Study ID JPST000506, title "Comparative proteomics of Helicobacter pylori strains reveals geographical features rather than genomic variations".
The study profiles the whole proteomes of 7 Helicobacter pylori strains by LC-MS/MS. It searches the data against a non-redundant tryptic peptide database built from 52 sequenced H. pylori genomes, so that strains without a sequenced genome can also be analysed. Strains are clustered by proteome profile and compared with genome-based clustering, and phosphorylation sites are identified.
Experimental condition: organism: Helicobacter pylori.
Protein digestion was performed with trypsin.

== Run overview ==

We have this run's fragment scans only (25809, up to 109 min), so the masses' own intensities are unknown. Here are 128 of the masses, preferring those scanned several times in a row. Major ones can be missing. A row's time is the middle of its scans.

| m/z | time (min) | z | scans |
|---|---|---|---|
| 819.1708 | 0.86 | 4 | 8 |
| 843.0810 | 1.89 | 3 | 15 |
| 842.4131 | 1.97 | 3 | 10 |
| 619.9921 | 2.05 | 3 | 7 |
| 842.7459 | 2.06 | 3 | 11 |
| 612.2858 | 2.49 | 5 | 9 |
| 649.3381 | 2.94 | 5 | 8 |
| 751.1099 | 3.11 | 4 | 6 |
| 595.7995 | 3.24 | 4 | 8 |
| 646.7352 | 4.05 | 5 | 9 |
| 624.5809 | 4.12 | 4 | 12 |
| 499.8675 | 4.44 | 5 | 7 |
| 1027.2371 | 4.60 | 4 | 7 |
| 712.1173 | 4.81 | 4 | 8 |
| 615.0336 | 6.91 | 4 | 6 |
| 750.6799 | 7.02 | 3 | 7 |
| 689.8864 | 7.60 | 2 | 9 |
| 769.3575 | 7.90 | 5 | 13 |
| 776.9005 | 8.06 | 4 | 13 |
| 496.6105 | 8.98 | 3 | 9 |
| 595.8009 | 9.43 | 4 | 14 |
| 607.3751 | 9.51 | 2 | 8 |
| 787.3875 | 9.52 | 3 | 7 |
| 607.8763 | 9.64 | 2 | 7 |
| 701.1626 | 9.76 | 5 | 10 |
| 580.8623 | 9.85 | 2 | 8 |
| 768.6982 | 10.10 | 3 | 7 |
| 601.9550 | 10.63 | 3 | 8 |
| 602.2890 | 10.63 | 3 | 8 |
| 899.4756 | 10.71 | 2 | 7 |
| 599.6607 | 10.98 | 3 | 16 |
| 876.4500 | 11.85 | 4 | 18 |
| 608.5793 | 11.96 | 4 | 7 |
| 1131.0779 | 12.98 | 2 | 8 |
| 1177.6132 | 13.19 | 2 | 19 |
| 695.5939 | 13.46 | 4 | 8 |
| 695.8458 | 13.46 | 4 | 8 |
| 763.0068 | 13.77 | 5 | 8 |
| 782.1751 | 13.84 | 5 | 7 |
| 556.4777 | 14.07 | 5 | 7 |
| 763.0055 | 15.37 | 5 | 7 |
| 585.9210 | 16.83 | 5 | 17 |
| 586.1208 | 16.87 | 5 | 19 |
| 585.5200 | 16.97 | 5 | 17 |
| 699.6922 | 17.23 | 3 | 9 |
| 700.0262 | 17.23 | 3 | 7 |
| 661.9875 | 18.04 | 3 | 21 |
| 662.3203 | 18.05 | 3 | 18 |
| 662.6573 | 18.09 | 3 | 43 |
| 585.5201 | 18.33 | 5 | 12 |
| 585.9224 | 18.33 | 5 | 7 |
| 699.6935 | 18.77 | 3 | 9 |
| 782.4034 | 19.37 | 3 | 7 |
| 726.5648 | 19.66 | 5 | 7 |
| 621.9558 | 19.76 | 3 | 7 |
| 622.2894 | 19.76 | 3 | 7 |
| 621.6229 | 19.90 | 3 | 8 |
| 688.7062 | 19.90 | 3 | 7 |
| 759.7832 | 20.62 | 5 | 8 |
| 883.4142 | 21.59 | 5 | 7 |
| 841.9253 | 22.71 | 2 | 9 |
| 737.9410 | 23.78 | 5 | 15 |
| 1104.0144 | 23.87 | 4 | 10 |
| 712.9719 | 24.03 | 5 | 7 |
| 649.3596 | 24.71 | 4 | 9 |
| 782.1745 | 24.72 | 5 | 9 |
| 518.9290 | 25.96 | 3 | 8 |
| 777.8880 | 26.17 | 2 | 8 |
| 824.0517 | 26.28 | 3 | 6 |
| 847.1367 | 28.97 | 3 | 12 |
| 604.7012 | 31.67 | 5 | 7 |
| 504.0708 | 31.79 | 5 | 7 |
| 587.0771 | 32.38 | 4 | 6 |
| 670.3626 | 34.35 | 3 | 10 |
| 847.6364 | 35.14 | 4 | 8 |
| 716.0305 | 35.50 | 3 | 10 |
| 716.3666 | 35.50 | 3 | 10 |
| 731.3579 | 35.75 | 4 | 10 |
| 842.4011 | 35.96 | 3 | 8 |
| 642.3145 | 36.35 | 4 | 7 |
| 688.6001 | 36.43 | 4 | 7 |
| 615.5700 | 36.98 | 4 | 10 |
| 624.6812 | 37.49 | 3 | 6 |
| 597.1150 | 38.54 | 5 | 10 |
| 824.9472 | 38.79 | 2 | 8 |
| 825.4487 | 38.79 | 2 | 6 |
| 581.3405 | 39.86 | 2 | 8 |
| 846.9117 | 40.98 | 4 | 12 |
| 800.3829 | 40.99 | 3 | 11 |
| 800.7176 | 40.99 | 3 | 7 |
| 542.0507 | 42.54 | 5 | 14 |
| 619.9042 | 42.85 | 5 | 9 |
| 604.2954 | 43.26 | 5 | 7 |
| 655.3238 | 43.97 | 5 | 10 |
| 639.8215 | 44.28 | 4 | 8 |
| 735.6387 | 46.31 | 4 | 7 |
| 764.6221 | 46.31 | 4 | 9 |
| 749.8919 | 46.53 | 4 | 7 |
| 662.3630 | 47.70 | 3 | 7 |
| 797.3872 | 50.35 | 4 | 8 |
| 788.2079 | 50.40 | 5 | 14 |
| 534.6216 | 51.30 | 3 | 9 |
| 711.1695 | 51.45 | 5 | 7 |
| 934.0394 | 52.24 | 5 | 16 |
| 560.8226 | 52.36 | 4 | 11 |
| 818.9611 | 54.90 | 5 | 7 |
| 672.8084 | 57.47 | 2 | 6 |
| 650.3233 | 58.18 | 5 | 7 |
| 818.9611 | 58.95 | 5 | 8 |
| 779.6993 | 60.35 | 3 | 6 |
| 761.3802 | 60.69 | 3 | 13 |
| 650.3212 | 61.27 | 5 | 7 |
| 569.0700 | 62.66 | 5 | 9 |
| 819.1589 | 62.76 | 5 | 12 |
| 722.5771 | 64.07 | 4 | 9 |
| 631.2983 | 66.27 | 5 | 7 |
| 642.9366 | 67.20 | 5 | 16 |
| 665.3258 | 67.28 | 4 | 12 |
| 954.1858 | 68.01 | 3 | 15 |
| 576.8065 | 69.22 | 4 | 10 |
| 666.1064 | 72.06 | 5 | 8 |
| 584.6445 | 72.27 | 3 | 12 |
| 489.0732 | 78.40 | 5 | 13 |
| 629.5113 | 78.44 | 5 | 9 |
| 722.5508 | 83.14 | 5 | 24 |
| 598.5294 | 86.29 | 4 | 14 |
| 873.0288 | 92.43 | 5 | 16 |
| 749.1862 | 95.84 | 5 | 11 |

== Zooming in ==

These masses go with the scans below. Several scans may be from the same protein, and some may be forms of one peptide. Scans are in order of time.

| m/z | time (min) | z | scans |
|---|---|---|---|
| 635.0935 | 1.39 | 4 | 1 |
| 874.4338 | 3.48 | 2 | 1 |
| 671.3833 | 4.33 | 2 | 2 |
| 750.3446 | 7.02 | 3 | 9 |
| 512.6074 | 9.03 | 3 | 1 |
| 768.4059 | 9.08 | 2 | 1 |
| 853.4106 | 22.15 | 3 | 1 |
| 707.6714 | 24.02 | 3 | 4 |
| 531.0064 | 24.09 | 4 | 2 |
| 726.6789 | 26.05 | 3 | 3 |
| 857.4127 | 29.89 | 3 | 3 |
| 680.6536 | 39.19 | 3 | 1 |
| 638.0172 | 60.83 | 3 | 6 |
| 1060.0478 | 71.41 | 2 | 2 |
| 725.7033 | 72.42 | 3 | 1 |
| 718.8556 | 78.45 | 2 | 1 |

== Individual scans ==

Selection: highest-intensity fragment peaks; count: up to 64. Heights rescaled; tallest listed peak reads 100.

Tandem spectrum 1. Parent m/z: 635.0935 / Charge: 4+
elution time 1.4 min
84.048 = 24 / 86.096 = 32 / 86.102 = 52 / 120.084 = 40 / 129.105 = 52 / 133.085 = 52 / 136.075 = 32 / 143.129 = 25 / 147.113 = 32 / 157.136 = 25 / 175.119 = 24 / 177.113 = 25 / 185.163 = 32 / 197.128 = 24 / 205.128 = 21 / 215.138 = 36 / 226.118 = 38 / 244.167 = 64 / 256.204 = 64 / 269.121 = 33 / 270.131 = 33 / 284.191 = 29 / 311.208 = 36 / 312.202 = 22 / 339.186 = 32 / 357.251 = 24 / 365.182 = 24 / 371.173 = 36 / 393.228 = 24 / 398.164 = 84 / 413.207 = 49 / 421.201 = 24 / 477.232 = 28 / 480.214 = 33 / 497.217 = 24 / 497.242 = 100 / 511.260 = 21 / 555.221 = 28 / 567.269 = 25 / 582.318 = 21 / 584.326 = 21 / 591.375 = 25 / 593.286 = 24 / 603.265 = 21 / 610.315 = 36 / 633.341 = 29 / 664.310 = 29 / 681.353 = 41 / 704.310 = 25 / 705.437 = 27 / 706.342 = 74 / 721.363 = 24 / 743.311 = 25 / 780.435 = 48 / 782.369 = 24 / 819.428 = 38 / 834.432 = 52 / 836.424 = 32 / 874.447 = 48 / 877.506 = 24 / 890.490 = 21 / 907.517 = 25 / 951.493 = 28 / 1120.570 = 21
Matched peaks:
147.113 y1 +K
244.167 y2 +P
357.251 y3 +I
284.191 b2 +[+57.0215]-LL
681.353 b6
780.435 b7 +V
256.204 a2
86.096 imm L/I
Possible identities:
- [+57.0215]-LLPGNEVIGPAIVESDATTFVIPK - doubtful
From: Hydantoinase/oxoprolinase family protein (F7218_07400, A0A7K1P234), if the peptide is right

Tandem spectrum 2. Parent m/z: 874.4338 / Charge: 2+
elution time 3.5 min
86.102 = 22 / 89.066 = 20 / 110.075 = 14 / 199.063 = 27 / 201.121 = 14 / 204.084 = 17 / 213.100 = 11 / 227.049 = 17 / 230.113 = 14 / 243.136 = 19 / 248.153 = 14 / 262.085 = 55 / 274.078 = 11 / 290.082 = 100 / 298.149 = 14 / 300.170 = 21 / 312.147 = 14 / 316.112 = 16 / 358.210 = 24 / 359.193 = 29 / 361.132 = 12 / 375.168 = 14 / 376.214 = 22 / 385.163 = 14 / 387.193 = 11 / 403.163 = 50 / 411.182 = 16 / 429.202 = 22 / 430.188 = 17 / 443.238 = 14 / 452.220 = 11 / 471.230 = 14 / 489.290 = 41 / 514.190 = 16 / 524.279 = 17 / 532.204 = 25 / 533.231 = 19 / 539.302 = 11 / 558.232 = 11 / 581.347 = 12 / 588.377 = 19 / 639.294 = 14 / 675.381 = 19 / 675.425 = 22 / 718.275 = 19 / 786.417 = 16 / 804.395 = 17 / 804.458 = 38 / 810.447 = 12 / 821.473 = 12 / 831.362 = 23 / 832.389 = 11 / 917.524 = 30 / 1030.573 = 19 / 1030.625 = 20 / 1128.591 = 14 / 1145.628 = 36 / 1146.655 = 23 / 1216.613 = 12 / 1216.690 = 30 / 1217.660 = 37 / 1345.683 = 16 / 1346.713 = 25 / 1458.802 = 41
Matched peaks:
376.214 y3 +QTK
588.377 y5 +VL
804.458 y7 +ES
917.524 y8 +I
1030.625 y9 +L
1145.628 y10 +D
1216.690 y11 +A
1458.802 y13 +LE
290.082 b2 +C[+57.0215]E
403.163 b3 +L
532.204 b4 +E
718.275 b6 +AD
831.362 b7 +L
358.210 y3-H2O
359.193 y3-NH3
385.163 b3-H2O
514.190 b4-H2O
262.085 a2
375.168 a3
230.113 QT internal
243.136 EL internal
429.202 LEAD internal
Possible identities:
- C[+57.0215]ELEADLIESVLQTK - confident
From: Acetate kinase (ackA, A0A7K1P1C7)

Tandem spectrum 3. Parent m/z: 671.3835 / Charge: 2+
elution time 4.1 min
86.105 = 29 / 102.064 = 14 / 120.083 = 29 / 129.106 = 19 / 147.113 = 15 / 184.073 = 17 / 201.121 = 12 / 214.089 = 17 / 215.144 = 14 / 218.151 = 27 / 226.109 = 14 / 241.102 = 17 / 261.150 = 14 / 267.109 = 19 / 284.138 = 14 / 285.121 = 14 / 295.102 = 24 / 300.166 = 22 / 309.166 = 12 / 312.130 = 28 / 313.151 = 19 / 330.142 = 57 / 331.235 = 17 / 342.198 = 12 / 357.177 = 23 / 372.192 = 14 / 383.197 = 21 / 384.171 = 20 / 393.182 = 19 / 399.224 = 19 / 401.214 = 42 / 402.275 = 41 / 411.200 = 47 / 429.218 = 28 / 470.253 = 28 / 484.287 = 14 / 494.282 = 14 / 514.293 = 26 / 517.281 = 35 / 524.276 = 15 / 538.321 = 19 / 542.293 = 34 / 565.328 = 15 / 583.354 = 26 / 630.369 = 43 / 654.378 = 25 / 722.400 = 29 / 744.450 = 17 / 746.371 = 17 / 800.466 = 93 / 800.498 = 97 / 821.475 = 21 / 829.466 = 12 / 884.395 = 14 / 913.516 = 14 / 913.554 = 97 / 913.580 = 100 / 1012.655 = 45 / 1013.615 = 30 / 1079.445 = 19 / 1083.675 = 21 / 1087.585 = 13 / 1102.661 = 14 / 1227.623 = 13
Matched peaks:
147.113 y1 +K
218.151 y2 +A
331.235 y3 +L
402.275 y4 +A
800.498 y8
913.580 y9 +I
1012.655 y10 +V
1083.675 y11 +A
330.142 b5
429.218 b6 +V
542.293 b7 +I
201.121 y2-NH3
312.130 b5-H2O
411.200 b6-H2O
524.276 b7-H2O
401.214 a6
399.224 GLLN[+0.9840] internal
Possible identities:
- GGGSAVIGLLN[+0.9840]ALAK - fairly confident
From: Cytosol aminopeptidase (pepA, O25294)

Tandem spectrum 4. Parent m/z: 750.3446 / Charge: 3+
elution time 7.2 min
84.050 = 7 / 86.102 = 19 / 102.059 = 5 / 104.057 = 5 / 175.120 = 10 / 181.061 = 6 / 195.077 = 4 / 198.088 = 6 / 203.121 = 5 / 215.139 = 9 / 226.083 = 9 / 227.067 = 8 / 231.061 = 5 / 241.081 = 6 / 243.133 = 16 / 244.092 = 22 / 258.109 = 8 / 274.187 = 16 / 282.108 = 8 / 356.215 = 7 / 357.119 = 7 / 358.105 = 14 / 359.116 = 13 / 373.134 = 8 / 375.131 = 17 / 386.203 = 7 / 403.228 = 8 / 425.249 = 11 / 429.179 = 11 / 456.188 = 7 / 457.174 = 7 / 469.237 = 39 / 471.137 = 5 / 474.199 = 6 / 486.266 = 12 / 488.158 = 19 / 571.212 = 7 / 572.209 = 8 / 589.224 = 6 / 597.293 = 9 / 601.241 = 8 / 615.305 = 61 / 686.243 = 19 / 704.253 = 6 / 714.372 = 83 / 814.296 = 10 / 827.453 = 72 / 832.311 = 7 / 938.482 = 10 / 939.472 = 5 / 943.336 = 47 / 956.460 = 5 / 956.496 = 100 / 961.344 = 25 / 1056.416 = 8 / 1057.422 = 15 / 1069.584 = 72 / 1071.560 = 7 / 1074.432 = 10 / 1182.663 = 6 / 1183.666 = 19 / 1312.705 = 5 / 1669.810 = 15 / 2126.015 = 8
Matched peaks: nothing assigned
Possible identities: no confident match

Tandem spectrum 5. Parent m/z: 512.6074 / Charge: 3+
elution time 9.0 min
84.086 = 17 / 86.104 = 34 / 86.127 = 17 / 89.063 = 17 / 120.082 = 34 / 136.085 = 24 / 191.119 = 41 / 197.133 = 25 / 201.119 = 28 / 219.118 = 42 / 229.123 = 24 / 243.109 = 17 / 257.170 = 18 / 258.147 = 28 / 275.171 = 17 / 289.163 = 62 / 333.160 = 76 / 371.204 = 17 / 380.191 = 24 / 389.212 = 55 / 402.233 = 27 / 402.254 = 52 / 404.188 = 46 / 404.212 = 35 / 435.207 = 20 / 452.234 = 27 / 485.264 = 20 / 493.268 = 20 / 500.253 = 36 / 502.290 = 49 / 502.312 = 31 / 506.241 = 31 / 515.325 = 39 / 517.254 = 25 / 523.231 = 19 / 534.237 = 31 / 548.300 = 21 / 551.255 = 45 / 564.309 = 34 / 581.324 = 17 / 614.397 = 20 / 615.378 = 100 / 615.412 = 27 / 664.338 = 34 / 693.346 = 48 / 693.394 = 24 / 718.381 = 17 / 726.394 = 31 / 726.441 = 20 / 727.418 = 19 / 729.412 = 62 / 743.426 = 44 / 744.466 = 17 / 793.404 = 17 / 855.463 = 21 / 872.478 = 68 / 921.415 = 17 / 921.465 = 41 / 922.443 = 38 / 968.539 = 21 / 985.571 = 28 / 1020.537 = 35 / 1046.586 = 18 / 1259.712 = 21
Matched peaks:
275.171 y2 +QK
389.212 y3 +N
502.290 y4 +L
615.378 y5 +L
743.426 y6 +Q
872.478 y7 +E
985.571 y8 +L
333.160 b3 +AFN
404.188 b4 +A
551.255 b5 +F
664.338 b6 +L
258.147 y2-NH3
371.204 y3-H2O
485.264 y4-NH3
855.463 y7-NH3
968.539 y8-NH3
534.237 b5-NH3
191.119 a2
120.082 imm F
Possible identities:
- AFNAFLEQLLNQK - confident
From: Alanine racemase (alr, A0ABD7CCY0)

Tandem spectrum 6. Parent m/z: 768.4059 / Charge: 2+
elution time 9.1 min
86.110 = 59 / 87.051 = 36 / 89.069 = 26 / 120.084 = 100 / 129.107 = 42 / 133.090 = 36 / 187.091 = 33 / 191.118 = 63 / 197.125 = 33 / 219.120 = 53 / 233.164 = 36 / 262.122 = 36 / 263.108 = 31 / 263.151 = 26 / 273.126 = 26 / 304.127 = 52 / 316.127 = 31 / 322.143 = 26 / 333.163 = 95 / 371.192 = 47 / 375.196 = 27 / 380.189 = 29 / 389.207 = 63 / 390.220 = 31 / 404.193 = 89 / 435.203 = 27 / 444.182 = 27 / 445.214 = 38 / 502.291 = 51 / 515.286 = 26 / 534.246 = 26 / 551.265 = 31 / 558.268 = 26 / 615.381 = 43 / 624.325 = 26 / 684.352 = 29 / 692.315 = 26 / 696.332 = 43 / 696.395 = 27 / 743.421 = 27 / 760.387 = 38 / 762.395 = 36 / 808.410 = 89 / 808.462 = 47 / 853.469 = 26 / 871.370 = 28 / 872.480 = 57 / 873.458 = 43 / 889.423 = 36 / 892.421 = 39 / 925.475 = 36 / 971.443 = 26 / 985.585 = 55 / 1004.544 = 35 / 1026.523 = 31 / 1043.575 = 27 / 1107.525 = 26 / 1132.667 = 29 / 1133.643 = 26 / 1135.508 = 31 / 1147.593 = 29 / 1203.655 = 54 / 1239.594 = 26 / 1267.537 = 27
Same neutral mass as scan 5, at another charge and at about the same time. Recurring here: that scan's b4, b5, y3, y4, y5, y7 and y8.
Matched peaks:
389.207 y3 +NQK
502.291 y4 +L
615.381 y5 +L
872.480 y7 +EQ
985.585 y8 +L
1203.655 y10 +AF
404.193 b4
551.265 b5 +F
1147.593 b10
316.127 b3-NH3
191.118 a2
371.192 LEQ internal
Possible identities:
- AFNAFLEQLLNQK - confident
From: Alanine racemase (alr, A0ABD7CCY0)

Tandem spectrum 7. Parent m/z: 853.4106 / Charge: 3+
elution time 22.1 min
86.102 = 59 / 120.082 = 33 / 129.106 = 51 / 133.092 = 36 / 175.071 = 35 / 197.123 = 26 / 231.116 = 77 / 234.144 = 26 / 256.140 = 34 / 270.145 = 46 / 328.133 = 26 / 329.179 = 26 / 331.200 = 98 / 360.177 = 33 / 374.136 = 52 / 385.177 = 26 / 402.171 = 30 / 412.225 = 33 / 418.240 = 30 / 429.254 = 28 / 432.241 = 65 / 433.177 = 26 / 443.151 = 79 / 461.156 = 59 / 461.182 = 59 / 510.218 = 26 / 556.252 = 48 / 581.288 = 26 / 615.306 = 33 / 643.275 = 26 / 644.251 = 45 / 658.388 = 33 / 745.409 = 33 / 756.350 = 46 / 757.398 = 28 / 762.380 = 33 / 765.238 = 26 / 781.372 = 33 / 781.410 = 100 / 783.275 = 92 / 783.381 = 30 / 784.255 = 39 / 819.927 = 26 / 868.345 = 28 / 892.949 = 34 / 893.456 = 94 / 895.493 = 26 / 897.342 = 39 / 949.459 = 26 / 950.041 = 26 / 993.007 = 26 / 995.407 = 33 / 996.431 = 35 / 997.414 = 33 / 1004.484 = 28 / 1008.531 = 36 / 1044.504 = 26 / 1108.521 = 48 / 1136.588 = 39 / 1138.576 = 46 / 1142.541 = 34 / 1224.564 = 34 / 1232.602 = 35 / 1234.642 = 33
Matched peaks:
234.144 y2 +SK
331.200 y3 +P
432.241 y4 +T
781.410 y7 +SVY
1138.576 y10 +DEI
892.949 y16++
993.007 y18++ +SL
374.136 b3 +[-17.0265]-QFD
443.151 b4-H2O
643.275 b6-H2O
644.251 b6-NH3
756.350 b7-H2O
231.116 a2
120.082 imm F
Possible identities:
- [-17.0265]-QFDSLSLFGSINKDEISVYTPSK - fairly confident
From: YhdP central domain-containing protein (DD751_03510, A0A496H5P5)

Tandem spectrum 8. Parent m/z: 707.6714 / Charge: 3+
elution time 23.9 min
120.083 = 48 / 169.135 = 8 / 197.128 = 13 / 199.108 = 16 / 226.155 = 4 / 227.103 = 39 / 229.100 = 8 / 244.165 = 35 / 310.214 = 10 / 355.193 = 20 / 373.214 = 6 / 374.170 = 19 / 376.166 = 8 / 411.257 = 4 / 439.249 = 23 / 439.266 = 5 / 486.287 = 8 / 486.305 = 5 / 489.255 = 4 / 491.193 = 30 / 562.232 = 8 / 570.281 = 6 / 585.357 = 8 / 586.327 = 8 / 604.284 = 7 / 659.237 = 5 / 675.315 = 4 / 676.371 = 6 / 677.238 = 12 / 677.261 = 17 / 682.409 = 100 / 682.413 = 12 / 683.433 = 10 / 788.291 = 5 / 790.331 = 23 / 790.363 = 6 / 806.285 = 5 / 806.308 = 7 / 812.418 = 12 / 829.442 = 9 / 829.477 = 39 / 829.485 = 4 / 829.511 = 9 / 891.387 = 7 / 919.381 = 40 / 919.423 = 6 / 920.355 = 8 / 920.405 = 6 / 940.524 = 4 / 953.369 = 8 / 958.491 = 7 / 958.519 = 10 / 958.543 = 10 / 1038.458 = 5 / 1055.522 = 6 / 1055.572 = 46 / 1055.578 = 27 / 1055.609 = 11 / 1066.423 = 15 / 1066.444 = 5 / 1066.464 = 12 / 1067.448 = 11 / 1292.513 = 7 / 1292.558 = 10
Matched peaks:
244.165 y2 +PK
373.214 y3 +E
486.287 y4 +I
585.357 y5 +V
682.413 y6 +P
829.485 y7 +F
958.519 y8 +E
1055.578 y9 +P
489.255 b4
604.284 b5 +D
675.315 b6 +A
790.331 b7 +D
919.381 b8 +E
1066.464 b9 +F
1292.558 b11 +PE
226.155 y2-H2O
355.193 y3-H2O
940.524 y8-H2O
891.387 a8
1038.458 a9
310.214 PVI internal
374.170 EFP internal
376.166 PMF internal
491.193 PMFD internal
562.232 PMFDA internal
677.261 PMFDAD internal
120.083 imm F
Possible identities:
- LPMFDADEFPEFPVIEPK - confident
From: a variant or close relative of Beta sliding clamp (dnaN, Q9ZLX4)

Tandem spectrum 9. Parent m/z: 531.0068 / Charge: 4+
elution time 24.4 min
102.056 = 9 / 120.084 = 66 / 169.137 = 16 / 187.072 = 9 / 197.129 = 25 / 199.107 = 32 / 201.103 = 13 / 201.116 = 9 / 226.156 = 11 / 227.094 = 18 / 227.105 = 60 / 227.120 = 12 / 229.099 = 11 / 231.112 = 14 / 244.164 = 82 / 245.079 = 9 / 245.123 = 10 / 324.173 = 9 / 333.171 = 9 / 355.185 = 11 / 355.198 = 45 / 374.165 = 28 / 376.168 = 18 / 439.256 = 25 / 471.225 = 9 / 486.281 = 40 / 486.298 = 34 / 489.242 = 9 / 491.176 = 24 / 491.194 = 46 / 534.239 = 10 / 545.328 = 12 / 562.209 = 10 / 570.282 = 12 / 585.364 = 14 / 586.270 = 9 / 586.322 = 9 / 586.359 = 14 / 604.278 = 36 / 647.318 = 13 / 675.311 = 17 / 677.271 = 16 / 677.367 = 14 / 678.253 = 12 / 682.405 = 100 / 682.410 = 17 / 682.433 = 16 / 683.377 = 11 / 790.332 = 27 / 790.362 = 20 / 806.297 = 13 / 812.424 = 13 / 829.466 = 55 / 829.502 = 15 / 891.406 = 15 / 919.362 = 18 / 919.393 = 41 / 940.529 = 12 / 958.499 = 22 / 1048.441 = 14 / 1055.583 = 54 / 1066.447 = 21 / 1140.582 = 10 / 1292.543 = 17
Matched peaks: nothing assigned
Possible identities: no peptide assigned

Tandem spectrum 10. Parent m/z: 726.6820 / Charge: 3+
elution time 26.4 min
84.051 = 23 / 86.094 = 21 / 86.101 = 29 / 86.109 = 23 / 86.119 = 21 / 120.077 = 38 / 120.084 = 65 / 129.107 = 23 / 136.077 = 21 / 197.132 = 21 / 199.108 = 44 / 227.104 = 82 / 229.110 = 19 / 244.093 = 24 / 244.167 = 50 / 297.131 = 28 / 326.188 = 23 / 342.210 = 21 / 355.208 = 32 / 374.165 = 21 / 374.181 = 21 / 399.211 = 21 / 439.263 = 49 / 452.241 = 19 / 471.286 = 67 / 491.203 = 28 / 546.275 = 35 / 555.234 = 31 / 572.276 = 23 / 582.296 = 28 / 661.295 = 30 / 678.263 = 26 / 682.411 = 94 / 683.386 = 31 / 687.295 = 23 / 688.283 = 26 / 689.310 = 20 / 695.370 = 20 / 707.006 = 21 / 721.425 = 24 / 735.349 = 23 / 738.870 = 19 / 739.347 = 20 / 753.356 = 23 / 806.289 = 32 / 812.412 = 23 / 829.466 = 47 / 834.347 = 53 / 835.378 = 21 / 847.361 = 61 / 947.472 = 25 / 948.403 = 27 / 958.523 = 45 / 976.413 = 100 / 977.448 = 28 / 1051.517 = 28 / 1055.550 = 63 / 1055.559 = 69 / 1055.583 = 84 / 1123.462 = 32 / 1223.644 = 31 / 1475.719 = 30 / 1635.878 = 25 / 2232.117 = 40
Relative to scan 8, this peptide measures about 57.03 Da heavier. The peaks in common include that scan's y2, y6, y7, y8 and y9. Shifted by that mass: that scan's b4 to 546.275, b7 to 847.361, b8 to 976.413.
Matched peaks:
244.167 y2 +PK
682.411 y6
829.466 y7 +F
958.523 y8 +E
1055.583 y9 +P
399.211 b3 +[+57.0215]-LPM
546.275 b4 +F
661.295 b5 +D
847.361 b7 +AD
976.413 b8 +E
1123.462 b9 +F
86.094 imm L/I
Possible identities:
- [+57.0215]-LPMFDADEFPEFPVIEPK - leaning
From: a variant or close relative of Beta sliding clamp (dnaN, Q9ZLX4), if the peptide is right

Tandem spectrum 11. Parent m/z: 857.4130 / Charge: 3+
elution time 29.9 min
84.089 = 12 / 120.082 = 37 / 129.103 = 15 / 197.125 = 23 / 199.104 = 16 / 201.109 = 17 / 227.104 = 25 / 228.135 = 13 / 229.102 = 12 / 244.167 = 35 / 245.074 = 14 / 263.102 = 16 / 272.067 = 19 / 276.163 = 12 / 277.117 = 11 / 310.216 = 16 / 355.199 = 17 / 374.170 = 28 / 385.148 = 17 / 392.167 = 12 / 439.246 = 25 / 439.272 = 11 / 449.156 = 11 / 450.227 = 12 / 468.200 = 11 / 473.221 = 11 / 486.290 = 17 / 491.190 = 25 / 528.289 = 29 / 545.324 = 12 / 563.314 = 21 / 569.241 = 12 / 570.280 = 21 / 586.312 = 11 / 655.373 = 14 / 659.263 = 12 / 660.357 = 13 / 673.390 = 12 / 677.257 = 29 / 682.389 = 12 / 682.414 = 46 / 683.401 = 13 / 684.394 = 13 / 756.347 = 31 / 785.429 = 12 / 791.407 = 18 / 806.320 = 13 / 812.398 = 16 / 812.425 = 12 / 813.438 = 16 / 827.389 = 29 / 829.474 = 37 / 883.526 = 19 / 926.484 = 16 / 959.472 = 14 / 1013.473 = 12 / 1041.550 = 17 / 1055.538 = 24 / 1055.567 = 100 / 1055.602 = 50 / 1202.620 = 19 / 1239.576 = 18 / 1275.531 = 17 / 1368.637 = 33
Compared with scan 8, this peptide measures about 449.22 Da heavier. Recurring here: that scan's y2, y4, y6, y7 and y9. Moved by the same mass: scan 8's b7 to 1239.576 (b11 here).
Matched peaks:
244.167 y2 +PK
486.290 y4 +IE
682.414 y6 +PV
829.474 y7 +F
1055.567 y9 +PE
528.289 y9++
1202.620 y10 +F
450.227 b4
563.314 b5 +L
660.357 b6 +P
791.407 b7 +M
1239.576 b11
1368.637 b12 +E
129.103 y1-H2O
355.199 y3-H2O
374.170 EFP internal
491.190 PMFD internal
677.257 PMFDAD internal
120.082 imm F
Possible identities:
- SSFKLPMFDADEFPEFPVIEPK - fairly confident
From: a variant or close relative of Beta sliding clamp (dnaN, Q9ZLX4)

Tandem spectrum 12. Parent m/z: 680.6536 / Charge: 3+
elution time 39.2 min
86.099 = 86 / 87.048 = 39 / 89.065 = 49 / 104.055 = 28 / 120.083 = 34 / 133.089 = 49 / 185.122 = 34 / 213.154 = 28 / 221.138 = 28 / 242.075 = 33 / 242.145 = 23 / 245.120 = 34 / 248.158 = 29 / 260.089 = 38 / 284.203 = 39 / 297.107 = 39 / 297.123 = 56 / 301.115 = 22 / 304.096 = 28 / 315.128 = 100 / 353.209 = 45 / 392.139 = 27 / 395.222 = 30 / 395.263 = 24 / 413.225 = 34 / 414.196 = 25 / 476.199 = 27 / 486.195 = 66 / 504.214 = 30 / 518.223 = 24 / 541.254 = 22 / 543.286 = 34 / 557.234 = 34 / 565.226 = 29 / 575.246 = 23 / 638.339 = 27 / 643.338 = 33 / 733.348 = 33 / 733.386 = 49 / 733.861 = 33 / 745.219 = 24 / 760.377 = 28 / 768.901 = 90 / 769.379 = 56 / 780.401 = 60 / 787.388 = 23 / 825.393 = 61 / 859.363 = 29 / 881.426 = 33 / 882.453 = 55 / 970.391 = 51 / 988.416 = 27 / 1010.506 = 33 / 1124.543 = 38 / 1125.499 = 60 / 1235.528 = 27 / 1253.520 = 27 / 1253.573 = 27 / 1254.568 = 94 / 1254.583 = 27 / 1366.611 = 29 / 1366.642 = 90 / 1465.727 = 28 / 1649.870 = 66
Matched peaks:
248.158 y2 +TK
395.222 y3 +F
643.338 y5 +TF
780.401 y6 +H
1010.506 y8 +ET
1124.543 y9 +N
1253.573 y10 +E
1366.642 y11 +I
1465.727 y12 +V
768.901 y13++ +A
1649.870 y14 +L
260.089 b3 +SDG
504.214 b5 +ML
575.246 b6 +A
787.388 b8 +VI
760.377 y13-NH3++
882.453 y15-NH3++
242.075 b3-H2O
486.195 b5-H2O
557.234 b6-H2O
769.379 b8-H2O
304.096 DGM internal
86.099 imm L/I
104.055 imm M
120.083 imm F
1254.583 y10 13C
Possible identities:
- SDGMLAVIENETHTFFTK - confident
From: a variant or close relative of Beta sliding clamp (dnaN, Q9ZLX4)

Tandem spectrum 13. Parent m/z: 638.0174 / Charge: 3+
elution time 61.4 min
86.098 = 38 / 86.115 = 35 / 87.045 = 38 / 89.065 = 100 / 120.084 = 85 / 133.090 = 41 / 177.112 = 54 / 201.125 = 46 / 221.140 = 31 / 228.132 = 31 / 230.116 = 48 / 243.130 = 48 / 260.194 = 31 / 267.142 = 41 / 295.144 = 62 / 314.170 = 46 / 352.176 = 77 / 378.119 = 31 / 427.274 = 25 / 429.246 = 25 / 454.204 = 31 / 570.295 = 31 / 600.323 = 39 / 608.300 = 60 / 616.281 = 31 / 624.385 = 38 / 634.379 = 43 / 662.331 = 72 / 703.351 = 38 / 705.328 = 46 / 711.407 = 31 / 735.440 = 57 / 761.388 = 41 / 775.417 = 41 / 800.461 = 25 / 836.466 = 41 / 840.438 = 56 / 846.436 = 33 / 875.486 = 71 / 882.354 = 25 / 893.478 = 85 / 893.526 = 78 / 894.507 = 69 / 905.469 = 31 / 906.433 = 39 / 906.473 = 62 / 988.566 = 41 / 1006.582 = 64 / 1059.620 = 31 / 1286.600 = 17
Matched peaks:
260.194 y2 +LK
735.440 y6
893.526 y8 +GT
1006.582 y9 +L
295.144 b2 +FF
608.300 b5 +LEA
906.473 b8 +LNA
875.486 y8-H2O
988.566 y9-H2O
1059.620 y10-H2O
800.461 y15-H2O++
314.170 LEA internal
86.098 imm L/I
Possible identities:
- FFLEALNALGTTQFVLK - fairly confident
From: Beta sliding clamp (dnaN, Q9ZLX4)

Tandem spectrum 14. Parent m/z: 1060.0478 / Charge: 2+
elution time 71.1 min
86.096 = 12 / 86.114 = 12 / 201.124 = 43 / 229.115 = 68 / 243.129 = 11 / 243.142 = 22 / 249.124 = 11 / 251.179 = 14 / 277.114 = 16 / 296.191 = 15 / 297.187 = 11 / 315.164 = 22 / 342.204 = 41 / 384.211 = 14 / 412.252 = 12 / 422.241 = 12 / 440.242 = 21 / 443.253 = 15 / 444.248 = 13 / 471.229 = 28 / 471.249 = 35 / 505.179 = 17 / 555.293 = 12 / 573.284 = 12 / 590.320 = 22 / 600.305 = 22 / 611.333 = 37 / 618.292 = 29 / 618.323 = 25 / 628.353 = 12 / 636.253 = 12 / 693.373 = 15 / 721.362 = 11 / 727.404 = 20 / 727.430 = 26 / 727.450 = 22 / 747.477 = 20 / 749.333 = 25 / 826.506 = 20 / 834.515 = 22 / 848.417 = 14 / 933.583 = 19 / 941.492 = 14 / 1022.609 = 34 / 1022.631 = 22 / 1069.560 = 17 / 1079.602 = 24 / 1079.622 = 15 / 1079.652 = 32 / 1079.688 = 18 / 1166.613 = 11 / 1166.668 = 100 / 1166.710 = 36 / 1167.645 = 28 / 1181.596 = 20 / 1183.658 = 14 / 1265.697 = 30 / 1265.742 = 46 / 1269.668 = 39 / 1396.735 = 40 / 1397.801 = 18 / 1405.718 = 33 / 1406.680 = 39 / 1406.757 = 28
Matched peaks:
1405.718 y12
600.305 b6
86.096 imm L/I
Possible identities:
- GIDSNLIHSLQSISLSMFR via the M+1 peak - tentative
- AC[+57.0215]LKRLNAGIEIEAFEER - doubtful
The fragments do not clearly separate these candidates.
From: Class II aldolase/adducin N-terminal domain-containing protein (C2842_00600, A0AAN1K363), if the peptide is right

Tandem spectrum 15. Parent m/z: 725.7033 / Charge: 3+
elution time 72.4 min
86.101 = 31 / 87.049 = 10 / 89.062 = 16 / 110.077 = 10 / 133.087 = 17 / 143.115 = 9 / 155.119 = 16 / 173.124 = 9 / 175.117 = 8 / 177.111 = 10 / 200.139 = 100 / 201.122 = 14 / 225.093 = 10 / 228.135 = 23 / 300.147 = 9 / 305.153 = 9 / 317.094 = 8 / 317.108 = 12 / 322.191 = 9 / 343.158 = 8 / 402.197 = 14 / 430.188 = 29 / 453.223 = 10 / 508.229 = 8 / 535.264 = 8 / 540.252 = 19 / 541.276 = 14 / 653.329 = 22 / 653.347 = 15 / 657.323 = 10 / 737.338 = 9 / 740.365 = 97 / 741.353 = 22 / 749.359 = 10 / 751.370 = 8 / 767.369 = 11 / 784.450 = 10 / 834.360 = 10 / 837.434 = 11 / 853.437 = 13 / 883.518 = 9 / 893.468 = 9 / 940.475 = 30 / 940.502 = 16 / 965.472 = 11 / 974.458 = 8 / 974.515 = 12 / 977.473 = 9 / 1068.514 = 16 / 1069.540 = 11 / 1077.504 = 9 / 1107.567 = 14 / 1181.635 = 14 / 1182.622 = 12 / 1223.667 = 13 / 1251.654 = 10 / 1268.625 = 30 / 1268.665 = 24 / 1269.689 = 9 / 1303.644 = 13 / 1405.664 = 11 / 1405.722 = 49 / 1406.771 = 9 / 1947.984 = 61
Matched peaks:
175.117 y1 +R
322.191 y2 +F
453.223 y3 +M
540.252 y4 +S
653.347 y5 +L
740.365 y6 +S
940.502 y8 +SI
1181.635 y10 +LQ
1268.665 y11 +S
1405.722 y12 +H
1947.984 y17
974.515 y17++
228.135 b2 +[+57.0215]-GI
343.158 b3 +D
430.188 b4 +S
657.323 b6 +NL
1107.567 b10
1251.654 y11-NH3
977.473 b9-NH3
653.329 b12-NH3++
853.437 b16-NH3++
200.139 a2
402.197 a4
201.122 SL internal
317.108 DSN internal
Possible identities:
- [+57.0215]-GIDSNLIHSLQSISLSMFR - leaning
From: Class II aldolase/adducin N-terminal domain-containing protein (C2842_00600, A0AAN1K363), if the peptide is right

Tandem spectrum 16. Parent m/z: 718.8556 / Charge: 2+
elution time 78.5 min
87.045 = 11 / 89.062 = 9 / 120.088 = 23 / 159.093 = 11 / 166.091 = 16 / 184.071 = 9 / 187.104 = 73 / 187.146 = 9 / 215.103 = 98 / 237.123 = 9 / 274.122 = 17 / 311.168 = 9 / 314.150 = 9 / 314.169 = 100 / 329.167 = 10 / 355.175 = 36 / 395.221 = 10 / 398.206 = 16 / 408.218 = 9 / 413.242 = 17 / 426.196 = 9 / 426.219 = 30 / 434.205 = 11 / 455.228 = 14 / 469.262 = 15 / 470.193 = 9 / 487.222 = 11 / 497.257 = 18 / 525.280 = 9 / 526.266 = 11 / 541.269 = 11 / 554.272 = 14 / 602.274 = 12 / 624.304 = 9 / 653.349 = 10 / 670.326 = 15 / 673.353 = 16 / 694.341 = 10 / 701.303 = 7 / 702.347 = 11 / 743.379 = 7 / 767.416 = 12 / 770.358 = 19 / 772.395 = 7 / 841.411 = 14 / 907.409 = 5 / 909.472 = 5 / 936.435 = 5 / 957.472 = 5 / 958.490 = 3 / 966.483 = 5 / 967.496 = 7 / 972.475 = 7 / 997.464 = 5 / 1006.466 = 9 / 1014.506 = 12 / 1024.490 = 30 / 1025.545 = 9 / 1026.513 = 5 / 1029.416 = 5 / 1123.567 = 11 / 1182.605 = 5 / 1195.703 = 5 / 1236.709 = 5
Matched peaks:
237.123 y2 +AF
670.326 y7
1024.490 y10 +PAW
1123.567 y11 +V
215.103 b2 +DV
314.169 b3 +V
413.242 b4 +V
767.416 b7 +PAW
909.472 b9 +AA
1006.466 y10-H2O
1182.605 b12-H2O
187.104 a2
355.175 PAW internal
554.272 PAWAAG internal
159.093 imm W
Possible identities:
- DVVVPAWAAGFSAF - leaning
From: Hydantoinase/oxoprolinase family protein (F7218_07400, A0A7K1P234), if the peptide is right

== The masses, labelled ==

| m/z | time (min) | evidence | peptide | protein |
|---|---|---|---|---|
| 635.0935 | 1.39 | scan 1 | [+57.0215]-LLPGNEVIGPAIVESDATTFVIPK (only a guess) | Hydantoinase/oxoprolinase family protein (A0A7K1P234), if the peptide is right |
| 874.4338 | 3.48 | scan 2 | C[+57.0215]ELEADLIESVLQTK | ackA |
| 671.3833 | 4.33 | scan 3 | GGGSAVIGLLN[+0.9840]ALAK | pepA |
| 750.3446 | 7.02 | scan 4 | no label | - |
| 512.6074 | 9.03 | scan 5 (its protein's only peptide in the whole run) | AFNAFLEQLLNQK | alr (rests on one peptide) |
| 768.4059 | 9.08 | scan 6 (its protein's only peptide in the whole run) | AFNAFLEQLLNQK | alr (rests on one peptide) |
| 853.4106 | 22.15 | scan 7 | [-17.0265]-QFDSLSLFGSINKDEISVYTPSK | YhdP central domain-containing protein (A0A496H5P5) |
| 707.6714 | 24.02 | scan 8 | LPMFDADEFPEFPVIEPK | a variant or close relative of dnaN |
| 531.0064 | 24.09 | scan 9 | no label | - |
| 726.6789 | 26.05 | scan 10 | [+57.0215]-LPMFDADEFPEFPVIEPK (uncertain) | a variant or close relative of dnaN, if the peptide is right |
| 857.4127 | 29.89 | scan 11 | SSFKLPMFDADEFPEFPVIEPK | a variant or close relative of dnaN |
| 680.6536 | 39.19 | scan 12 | SDGMLAVIENETHTFFTK | a variant or close relative of dnaN |
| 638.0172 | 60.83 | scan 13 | FFLEALNALGTTQFVLK | dnaN |
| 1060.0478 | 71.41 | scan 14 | GIDSNLIHSLQSISLSMFR via the M+1 peak (only a guess) | Class II aldolase/adducin N-terminal domain-containing protein (A0AAN1K363), if the peptide is right |
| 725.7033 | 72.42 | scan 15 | [+57.0215]-GIDSNLIHSLQSISLSMFR (uncertain) | Class II aldolase/adducin N-terminal domain-containing protein (A0AAN1K363), if the peptide is right |
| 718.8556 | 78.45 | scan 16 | DVVVPAWAAGFSAF (uncertain) | Hydantoinase/oxoprolinase family protein (A0A7K1P234), if the peptide is right |

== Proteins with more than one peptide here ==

- Scans 8, 11, 12 and 13: 4 peptides of Beta sliding clamp (dnaN, Q9ZLX4) or of its close relatives. Scan 10 may belong here too.